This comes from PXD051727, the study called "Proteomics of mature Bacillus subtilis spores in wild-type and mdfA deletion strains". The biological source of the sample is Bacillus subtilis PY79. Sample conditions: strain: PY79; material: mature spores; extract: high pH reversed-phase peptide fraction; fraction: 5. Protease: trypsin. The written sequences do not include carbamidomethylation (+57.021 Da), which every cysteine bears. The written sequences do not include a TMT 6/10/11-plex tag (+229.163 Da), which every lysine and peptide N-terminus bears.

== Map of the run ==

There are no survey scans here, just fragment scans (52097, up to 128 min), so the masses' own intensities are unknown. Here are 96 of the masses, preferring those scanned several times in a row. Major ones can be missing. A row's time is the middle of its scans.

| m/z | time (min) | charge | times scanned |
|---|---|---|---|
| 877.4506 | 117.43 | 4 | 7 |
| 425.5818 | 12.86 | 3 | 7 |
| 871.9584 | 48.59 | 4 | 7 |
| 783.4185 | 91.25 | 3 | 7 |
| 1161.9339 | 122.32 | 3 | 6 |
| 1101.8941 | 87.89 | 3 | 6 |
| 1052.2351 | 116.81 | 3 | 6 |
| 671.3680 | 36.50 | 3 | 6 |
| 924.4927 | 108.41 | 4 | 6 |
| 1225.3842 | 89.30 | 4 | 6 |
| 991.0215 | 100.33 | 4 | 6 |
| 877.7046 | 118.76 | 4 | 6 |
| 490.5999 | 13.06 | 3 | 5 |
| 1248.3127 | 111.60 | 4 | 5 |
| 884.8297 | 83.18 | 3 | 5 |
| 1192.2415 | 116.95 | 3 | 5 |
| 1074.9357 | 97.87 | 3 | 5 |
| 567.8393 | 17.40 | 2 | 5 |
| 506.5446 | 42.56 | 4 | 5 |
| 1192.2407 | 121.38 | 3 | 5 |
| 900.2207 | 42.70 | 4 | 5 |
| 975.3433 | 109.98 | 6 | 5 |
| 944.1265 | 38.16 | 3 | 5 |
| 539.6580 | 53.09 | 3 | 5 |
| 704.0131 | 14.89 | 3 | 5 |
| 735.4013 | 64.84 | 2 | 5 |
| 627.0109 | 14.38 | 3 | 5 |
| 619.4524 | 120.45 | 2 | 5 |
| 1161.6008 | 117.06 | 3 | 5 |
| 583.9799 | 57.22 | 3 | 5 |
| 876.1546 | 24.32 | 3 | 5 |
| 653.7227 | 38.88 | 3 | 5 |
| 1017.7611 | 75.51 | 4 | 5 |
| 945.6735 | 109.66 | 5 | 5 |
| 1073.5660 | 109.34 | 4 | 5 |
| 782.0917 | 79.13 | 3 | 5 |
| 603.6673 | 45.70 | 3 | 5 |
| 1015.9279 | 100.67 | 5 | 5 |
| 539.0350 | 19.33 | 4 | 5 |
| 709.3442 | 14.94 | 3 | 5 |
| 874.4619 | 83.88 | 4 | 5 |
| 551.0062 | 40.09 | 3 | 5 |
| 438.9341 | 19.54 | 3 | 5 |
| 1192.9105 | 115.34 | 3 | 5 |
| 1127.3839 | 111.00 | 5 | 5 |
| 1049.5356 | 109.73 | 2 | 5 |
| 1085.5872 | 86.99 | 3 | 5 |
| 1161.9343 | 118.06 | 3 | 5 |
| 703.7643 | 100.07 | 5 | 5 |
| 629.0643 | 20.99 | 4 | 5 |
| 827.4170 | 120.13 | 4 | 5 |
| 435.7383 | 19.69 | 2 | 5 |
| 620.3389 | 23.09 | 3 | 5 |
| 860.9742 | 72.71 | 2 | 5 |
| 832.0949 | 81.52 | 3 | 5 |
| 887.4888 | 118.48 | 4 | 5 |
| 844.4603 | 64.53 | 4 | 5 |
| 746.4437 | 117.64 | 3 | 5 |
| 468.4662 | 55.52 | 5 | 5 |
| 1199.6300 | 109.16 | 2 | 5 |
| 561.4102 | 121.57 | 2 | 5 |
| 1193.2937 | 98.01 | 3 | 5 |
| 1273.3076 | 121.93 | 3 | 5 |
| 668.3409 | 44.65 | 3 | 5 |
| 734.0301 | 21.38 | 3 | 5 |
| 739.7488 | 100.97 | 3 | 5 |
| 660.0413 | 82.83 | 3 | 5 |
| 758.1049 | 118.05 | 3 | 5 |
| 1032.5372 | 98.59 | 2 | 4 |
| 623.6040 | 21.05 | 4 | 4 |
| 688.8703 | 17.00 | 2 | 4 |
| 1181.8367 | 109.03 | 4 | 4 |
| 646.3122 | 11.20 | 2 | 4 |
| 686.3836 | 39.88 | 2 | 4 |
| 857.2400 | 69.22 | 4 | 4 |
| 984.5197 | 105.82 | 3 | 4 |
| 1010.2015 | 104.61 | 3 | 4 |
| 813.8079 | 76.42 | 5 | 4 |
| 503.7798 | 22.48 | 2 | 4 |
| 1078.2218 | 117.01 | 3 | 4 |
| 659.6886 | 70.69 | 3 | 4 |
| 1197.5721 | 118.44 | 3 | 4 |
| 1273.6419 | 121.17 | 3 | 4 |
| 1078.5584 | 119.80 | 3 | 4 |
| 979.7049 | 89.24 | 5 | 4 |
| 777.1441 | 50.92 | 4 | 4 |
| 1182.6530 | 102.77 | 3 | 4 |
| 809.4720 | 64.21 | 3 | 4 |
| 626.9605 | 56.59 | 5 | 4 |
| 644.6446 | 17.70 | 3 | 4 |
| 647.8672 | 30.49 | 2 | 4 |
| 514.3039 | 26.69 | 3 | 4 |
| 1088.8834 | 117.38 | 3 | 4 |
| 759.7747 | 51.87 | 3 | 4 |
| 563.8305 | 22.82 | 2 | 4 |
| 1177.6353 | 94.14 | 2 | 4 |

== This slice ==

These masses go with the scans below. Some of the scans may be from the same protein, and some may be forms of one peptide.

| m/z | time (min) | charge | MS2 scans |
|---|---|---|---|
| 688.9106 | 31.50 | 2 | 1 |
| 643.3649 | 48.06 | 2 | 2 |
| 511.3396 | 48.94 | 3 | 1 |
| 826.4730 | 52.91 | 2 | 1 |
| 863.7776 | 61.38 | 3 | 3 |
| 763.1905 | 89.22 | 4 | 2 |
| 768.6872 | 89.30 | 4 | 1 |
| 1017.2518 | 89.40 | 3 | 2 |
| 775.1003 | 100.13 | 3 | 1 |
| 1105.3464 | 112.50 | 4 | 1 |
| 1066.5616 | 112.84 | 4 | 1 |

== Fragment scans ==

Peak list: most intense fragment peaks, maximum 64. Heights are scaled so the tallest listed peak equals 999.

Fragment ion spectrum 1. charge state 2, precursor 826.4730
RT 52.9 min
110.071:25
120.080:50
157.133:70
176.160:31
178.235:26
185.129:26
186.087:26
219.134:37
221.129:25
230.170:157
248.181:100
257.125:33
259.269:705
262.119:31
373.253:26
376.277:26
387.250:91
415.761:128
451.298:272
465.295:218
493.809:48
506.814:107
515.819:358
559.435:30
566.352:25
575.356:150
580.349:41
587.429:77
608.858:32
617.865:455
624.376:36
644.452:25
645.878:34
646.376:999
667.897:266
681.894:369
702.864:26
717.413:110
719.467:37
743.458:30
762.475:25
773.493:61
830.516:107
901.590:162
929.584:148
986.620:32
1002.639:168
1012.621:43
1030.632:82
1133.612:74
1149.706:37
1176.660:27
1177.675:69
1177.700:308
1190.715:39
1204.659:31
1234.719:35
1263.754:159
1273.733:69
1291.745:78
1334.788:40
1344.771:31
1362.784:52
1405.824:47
Call: KGEGVTFGGAALS
Match confidence: secure, 99%
Alternative assignments: none in contention
From: Phosphoribosylformylglycinamidine cyclo-ligase (purM, P12043)
What each peak is: 219.134 is y2, 587.429 is b1, 644.452 is b2, 773.493 is b3, 830.516 is b4, 929.584 is b5, 1030.632 is b6, 515.819 is b6^2+, 1177.700 is b7, 1234.719 is b8, 617.865 is b8^2+, 1291.745 is b9, 646.376 is b9^2+, 1362.784 is b10, 681.894 is b10^2+, 717.413 is b11^2+, 1012.621 is b6-18, 506.814 is b6-18^2+, 580.349 is b7-18^2+, 608.858 is b8-18^2+, 1273.733 is b9-18, 1344.771 is b10-18, 559.435 is a1, 901.590 is a5, 1002.639 is a6, 1149.706 is a7, 1263.754 is a9, 1334.788 is a10, 157.133 is internal AL-28, 185.129 is internal AL, 186.087 is internal GGA, 257.125 is internal GGAA, 262.119 is internal FGG, 120.080 is Imm-F, 230.170 is cleaved tag

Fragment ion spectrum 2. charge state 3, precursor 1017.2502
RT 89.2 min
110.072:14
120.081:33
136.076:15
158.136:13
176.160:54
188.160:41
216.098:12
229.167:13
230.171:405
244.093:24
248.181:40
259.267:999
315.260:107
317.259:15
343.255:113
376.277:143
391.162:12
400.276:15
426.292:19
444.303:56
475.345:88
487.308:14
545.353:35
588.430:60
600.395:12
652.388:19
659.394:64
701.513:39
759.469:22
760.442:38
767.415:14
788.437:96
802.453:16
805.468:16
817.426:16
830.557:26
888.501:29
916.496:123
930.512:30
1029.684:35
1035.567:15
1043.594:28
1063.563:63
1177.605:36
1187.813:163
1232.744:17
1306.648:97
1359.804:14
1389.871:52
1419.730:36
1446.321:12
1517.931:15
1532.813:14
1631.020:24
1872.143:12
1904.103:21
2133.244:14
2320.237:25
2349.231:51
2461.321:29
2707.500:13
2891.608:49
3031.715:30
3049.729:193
Call: ITTNEQFNELIQSDKEIIVK
Match confidence: secure, 99%
Alternative assignments: none in contention
From: Thioredoxin-like protein YdbP (ydbP, P96611)
What each peak is: 376.277 is y1, 475.345 is y2, 588.430 is y3, 701.513 is y4, 830.557 is y5, 1187.813 is y6, 1389.871 is y8, 1517.931 is y9, 759.469 is y9^2+, 1631.020 is y10, 2707.500 is y19, 343.255 is b1, 444.303 is b2, 545.353 is b3, 659.394 is b4, 788.437 is b5, 916.496 is b6, 1063.563 is b7, 1177.605 is b8, 1306.648 is b9, 1419.730 is b10, 1532.813 is b11, 2349.231 is b16, 426.292 is b2-18, 315.260 is a1, 760.442 is a5, 888.501 is a6, 1035.567 is a7, 3049.729 is p, 216.098 is internal TN, 244.093 is internal NE, 391.162 is internal FNE, 487.308 is internal KE, 600.395 is internal KEI, 120.081 is Imm-F, 230.171 is cleaved tag

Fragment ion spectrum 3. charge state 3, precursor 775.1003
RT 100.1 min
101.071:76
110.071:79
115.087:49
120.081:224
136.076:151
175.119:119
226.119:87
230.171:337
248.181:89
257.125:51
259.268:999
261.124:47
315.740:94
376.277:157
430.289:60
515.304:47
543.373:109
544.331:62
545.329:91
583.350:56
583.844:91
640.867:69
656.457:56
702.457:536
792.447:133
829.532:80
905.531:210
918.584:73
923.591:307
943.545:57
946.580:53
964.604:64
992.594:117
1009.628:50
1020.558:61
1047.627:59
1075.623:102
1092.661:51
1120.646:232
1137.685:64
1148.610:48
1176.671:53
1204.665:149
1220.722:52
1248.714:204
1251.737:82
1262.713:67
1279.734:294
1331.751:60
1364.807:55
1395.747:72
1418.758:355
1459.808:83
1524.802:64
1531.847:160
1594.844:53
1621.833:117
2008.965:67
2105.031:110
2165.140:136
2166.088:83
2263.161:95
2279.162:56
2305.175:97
Call: KDPFEEVDLPYMLLR
Match confidence: secure, 99%
Alternative assignments: none in contention
From: Probable ATP-dependent helicase YpvA (ypvA, P50831)
What each peak is: 175.119 is y1, 792.447 is y6, 905.531 is y7, 1020.558 is y8, 1621.833 is y13, 702.457 is b2, 946.580 is b4, 1075.623 is b5, 1204.665 is b6, 1418.758 is b8, 1531.847 is b9, 515.304 is y4-17, 918.584 is a4, 1047.627 is a5, 1176.671 is a6, 120.081 is Imm-F, 136.076 is Imm-Y, 230.171 is cleaved tag

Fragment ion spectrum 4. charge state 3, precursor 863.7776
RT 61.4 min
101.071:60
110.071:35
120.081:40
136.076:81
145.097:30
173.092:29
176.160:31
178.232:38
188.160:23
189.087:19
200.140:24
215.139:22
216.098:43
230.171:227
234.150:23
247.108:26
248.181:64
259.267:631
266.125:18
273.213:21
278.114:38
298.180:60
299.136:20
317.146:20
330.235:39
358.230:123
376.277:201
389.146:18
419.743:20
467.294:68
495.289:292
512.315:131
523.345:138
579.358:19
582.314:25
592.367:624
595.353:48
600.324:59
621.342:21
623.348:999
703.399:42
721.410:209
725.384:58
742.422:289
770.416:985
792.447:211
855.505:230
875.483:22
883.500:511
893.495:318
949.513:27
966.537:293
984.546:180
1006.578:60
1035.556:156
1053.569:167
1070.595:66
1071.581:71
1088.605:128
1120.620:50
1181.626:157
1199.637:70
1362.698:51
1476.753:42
Call: no confident match

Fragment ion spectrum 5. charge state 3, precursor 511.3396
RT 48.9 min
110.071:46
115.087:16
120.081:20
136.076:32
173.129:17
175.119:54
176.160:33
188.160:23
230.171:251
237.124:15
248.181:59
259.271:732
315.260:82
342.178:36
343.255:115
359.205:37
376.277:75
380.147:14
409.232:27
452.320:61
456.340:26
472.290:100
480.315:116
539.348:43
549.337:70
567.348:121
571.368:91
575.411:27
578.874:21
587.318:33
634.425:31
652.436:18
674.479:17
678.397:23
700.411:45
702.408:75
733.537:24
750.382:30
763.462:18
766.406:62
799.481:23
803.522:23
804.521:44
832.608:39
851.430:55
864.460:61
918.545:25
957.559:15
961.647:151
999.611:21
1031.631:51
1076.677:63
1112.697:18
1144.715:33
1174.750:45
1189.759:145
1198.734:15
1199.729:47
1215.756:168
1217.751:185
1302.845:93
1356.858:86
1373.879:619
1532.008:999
Call: IIDEVKK
Match confidence: secure, 99%
Alternative assignments: none in contention
From: Probable ATP-dependent helicase YpvA (ypvA, P50831)
What each peak is: 376.277 is y1, 733.537 is y2, 832.608 is y3, 961.647 is y4, 1076.677 is y5, 1189.759 is y6, 343.255 is b1, 456.340 is b2, 571.368 is b3, 700.411 is b4, 799.481 is b5, 578.874 is b6^2+, 315.260 is a1, 1532.008 is p, 230.171 is cleaved tag

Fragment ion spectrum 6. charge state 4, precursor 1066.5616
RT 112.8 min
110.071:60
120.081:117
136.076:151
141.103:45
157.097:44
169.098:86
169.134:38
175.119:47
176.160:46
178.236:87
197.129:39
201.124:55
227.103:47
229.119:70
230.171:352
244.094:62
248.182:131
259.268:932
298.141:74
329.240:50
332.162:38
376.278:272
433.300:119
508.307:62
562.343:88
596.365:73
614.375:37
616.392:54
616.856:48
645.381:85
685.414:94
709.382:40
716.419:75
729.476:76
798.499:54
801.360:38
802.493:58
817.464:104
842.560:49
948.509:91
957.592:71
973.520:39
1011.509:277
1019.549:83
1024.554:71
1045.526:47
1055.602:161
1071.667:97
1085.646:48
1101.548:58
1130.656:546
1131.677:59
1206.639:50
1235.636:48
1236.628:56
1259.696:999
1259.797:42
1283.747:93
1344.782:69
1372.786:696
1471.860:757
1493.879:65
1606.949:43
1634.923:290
Call: VSLSILDQSPVSEGSN[Deamidated]AETALQQTVALAQAAEDLGYK
Match confidence: uncertain, 45%
Alternative assignments: VSLSILDQSPVSEGSNAETALQQTVALAQAAEDLGYK at M+1 [outside chance, 15%]; VSLSILDQSPVSEGSNAETALQ[Deamidated]QTVALAQAAEDLGYK [outside chance, 10%]; VSLSILDQSPVSEGSNAETALQQ[Deamidated]TVALAQAAEDLGYK [outside chance, 10%]; something unlisted [outside chance, 20%]
From: Uncharacterized protein YwcH (ywcH, P39606), if the peptide is right
What each peak is (top candidate): 376.278 is y1, 596.365 is y3, 1024.554 is y7, 329.240 is b1, 616.392 is b4, 729.476 is b5, 842.560 is b6, 957.592 is b7, 1085.646 is b8, 1206.639 is y9-17, 136.076 is Imm-Y, 230.171 is cleaved tag

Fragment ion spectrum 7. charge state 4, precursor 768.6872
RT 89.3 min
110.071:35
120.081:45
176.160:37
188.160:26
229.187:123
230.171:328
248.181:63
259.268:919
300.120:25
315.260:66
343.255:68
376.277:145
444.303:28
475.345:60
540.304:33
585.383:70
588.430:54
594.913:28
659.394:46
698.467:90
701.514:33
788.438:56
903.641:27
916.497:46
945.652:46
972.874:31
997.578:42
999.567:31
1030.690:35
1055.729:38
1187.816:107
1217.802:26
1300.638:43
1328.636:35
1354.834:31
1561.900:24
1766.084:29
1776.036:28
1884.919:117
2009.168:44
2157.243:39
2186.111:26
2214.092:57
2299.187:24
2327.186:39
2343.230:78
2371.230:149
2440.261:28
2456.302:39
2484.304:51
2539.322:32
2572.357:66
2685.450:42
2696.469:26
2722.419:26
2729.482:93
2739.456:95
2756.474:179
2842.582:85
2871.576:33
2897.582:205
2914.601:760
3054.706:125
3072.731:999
Compared with scan 2, the neutral mass is about 21.99 Da heavier. The peaks in common include scan 2's b4, b5, b6, y1, y2, y3, y4 and y6. Shifted by that mass: scan 2's b9 to 1328.636, b16 to 2371.230, y19 to 2729.482.
Call: ITTNEQFNELIQSDKEIIVK and a sodium ion in place of a proton (+21.982 Da), position not fixed by the fragments
Match confidence: probable, 90%
Alternative assignments: none in contention
From: Thioredoxin-like protein YdbP (ydbP, P96611)
What each peak is: 376.277 is y1, 475.345 is y2, 588.430 is y3, 701.514 is y4, 1187.816 is y6, 2009.168 is y13, 2729.482 is y19, 343.255 is b1, 444.303 is b2, 659.394 is b4, 788.438 is b5, 916.497 is b6, 1328.636 is b9, 1884.919 is b14, 2371.230 is b16, 2484.304 is b17, 2696.469 is b19, 315.260 is a1, 1300.638 is a9, 2343.230 is a16, 2456.302 is a17, 120.081 is Imm-F, 230.171 is cleaved tag

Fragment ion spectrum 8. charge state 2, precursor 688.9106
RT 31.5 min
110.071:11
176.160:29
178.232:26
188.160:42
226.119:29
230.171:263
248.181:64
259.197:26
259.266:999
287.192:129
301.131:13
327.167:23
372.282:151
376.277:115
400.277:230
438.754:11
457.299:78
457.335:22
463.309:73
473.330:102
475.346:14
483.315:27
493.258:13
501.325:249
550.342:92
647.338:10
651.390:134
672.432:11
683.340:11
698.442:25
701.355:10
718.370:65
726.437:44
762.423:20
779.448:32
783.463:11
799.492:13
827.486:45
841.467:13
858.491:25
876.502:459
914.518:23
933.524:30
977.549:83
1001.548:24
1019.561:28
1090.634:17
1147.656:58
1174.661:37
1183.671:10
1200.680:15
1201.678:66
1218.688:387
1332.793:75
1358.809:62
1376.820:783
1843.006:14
Call: GLTPQTSSK
Match confidence: secure, 99%
Alternative assignments: none in contention
From: Quinol oxidase subunit 3 (qoxC, P34958)
What each peak is: 376.277 is y1, 463.309 is y2, 550.342 is y3, 651.390 is y4, 779.448 is y5, 876.502 is y6, 438.754 is y6^2+, 977.549 is y7, 1090.634 is y8, 287.192 is b1, 400.277 is b2, 501.325 is b3, 726.437 is b5, 827.486 is b6, 914.518 is b7, 1001.548 is b8, 762.423 is y5-17, 858.491 is y6-18, 483.315 is b3-18, 259.197 is a1, 372.282 is a2, 473.330 is a3, 698.442 is a5, 799.492 is a6, 1376.820 is p, 327.167 is internal TPQ, 230.171 is cleaved tag

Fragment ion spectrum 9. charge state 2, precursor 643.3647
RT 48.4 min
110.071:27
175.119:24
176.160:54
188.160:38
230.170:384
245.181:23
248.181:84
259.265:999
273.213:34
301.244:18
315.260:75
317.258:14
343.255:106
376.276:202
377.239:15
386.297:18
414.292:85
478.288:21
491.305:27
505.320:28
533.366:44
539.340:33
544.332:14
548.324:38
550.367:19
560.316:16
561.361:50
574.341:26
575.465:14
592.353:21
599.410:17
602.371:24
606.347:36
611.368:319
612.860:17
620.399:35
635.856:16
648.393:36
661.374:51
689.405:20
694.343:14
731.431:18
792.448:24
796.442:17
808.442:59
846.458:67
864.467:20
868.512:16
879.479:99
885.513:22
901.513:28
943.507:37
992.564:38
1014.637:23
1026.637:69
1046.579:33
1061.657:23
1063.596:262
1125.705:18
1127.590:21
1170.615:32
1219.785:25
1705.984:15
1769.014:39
Call: LAFSM[Oxidation]DK
Match confidence: secure, 99%
Alternative assignments: none in contention
From: Phosphoribosylformylglycinamidine cyclo-ligase (purM, P12043)
What each peak is: 376.276 is y1, 491.305 is y2, 343.255 is b1, 414.292 is b2, 561.361 is b3, 648.393 is b4, 574.341 is y3-64, 661.374 is y4-64, 808.442 is y5-64, 879.479 is y6-64, 731.431 is b5-64, 846.458 is b6-64, 315.260 is a1, 386.297 is a2, 533.366 is a3, 620.399 is a4, 611.368 is p-64^2+, 230.170 is cleaved tag

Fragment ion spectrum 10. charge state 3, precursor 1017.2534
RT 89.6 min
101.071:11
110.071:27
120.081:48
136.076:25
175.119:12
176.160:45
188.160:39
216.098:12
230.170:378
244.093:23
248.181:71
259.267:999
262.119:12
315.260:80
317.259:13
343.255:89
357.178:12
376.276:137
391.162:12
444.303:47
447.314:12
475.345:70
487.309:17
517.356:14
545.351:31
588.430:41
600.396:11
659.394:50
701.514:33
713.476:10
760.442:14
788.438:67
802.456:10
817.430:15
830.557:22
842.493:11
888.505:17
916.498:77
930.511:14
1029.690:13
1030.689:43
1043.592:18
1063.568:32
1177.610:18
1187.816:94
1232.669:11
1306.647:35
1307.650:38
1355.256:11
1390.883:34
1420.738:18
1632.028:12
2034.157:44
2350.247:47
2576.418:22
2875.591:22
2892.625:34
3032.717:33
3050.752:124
The same precursor as scan 2 and at about the same time. The peaks in common include scan 2's b8, b9, y1, y2, y3, y4, y5 and y6.
Call: ITTNEQFNELIQSDKEIIVK
Match confidence: secure, 99%
Alternative assignments: none in contention
From: Thioredoxin-like protein YdbP (ydbP, P96611)
What each peak is: 376.276 is y1, 475.345 is y2, 588.430 is y3, 701.514 is y4, 830.557 is y5, 1187.816 is y6, 343.255 is b1, 444.303 is b2, 545.351 is b3, 659.394 is b4, 788.438 is b5, 916.498 is b6, 1063.568 is b7, 1177.610 is b8, 1306.647 is b9, 315.260 is a1, 517.356 is a3, 760.442 is a5, 888.505 is a6, 357.178 is internal NEL, 391.162 is internal FNE, 600.396 is internal KEI, 713.476 is internal KEII, 101.071 is Imm-Q, 120.081 is Imm-F, 230.170 is cleaved tag, 1307.650 is b9 13C

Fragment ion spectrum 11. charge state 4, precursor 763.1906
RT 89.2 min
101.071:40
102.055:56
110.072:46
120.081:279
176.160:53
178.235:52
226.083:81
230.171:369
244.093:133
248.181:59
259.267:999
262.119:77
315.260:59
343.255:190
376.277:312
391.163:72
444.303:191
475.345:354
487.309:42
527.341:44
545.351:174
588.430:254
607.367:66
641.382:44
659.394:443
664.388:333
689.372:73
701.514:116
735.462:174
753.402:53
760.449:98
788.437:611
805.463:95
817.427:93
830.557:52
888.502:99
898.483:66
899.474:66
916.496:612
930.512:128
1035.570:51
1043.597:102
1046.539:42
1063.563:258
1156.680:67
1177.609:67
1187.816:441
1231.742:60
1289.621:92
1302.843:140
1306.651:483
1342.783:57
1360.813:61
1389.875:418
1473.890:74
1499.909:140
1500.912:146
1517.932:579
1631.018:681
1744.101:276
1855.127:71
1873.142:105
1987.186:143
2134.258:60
The same neutral mass as scan 2, at another charge and at about the same time. Shared peaks include scan 2's y2, y3, y4, y5, y6, y8, y9 and y10.
Call: ITTNEQFNELIQSDKEIIVK
Match confidence: secure, 99%
Alternative assignments: none in contention
From: Thioredoxin-like protein YdbP (ydbP, P96611)
What each peak is: 376.277 is y1, 475.345 is y2, 588.430 is y3, 701.514 is y4, 830.557 is y5, 1187.816 is y6, 1302.843 is y7, 1389.875 is y8, 1517.932 is y9, 1631.018 is y10, 1744.101 is y11, 1873.142 is y12, 1987.186 is y13, 2134.258 is y14, 343.255 is b1, 444.303 is b2, 545.351 is b3, 659.394 is b4, 788.437 is b5, 916.496 is b6, 1063.563 is b7, 1177.609 is b8, 1306.651 is b9, 1500.912 is y9-17, 1855.127 is y12-18, 527.341 is b3-18, 641.382 is b4-18, 898.483 is b6-18, 899.474 is b6-17, 1046.539 is b7-17, 1289.621 is b9-17, 315.260 is a1, 888.502 is a6, 1035.570 is a7, 226.083 is internal NE-18, 244.093 is internal NE, 262.119 is internal FN, 391.163 is internal FNE, 487.309 is internal KE, 689.372 is internal SDKE, 101.071 is Imm-Q, 102.055 is Imm-E, 120.081 is Imm-F, 230.171 is cleaved tag

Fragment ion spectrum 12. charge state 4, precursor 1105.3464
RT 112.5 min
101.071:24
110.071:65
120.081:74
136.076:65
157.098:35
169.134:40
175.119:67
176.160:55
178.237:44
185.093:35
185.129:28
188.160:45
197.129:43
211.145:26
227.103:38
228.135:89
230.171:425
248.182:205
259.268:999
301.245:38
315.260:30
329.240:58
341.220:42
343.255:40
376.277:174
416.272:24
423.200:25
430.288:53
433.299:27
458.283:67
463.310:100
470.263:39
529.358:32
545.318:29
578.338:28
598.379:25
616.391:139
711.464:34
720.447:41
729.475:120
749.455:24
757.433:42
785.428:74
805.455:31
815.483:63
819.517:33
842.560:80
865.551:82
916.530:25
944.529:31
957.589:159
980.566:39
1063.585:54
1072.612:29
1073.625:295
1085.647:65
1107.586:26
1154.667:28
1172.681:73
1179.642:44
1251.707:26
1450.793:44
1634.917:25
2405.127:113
Call: VSLSILDQSPVSEGSNAETALQQTVALAQAAEDLGYKR
Match confidence: probable, 90%
Alternative assignments: none in contention
From: Uncharacterized protein YwcH (ywcH, P39606)
What each peak is: 175.119 is y1, 865.551 is y5, 1251.707 is y9, 1450.793 is y11, 1634.917 is y13, 329.240 is b1, 416.272 is b2, 529.358 is b3, 616.391 is b4, 729.475 is b5, 842.560 is b6, 957.589 is b7, 1085.647 is b8, 1172.681 is b9, 598.379 is b4-18, 711.464 is b5-18, 1154.667 is b9-18, 301.245 is a1, 470.263 is internal ILDQ, 101.071 is Imm-Q, 136.076 is Imm-Y, 230.171 is cleaved tag

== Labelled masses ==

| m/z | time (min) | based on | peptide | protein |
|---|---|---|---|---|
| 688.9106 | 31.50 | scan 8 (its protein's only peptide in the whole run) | GLTPQTSSK | qoxC (rests on one peptide) |
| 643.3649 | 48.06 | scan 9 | LAFSM[Oxidation]DK | purM |
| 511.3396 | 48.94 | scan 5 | IIDEVKK | ypvA |
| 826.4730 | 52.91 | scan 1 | KGEGVTFGGAALS | purM |
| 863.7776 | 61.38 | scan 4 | unknown | - |
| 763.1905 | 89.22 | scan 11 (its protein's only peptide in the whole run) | ITTNEQFNELIQSDKEIIVK | ydbP (rests on one peptide) |
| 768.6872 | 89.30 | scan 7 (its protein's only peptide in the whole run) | ITTNEQFNELIQSDKEIIVK and a sodium ion in place of a proton (+21.982 Da), position not fixed by the fragments | ydbP (rests on one peptide) |
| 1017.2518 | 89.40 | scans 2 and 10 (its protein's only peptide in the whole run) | ITTNEQFNELIQSDKEIIVK | ydbP (rests on one peptide) |
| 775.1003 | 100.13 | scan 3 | KDPFEEVDLPYMLLR | ypvA |
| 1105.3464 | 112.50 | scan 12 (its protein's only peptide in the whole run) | VSLSILDQSPVSEGSNAETALQQTVALAQAAEDLGYKR | ywcH (rests on one peptide) |
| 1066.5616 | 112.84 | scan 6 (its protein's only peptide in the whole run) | VSLSILDQSPVSEGSN[Deamidated]AETALQQTVALAQAAEDLGYK (only a guess) | ywcH, if the peptide is right (rests on one peptide) |

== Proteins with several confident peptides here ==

- Scans 1 and 9: 2 peptides of Phosphoribosylformylglycinamidine cyclo-ligase (purM, P12043). These scans cover residues 70-76 and 334-346 of its 346 residues.
- Scans 3 and 5: 2 peptides of Probable ATP-dependent helicase YpvA (ypvA, P50831). These scans cover residues 583-597 and 626-632 of its 641 residues.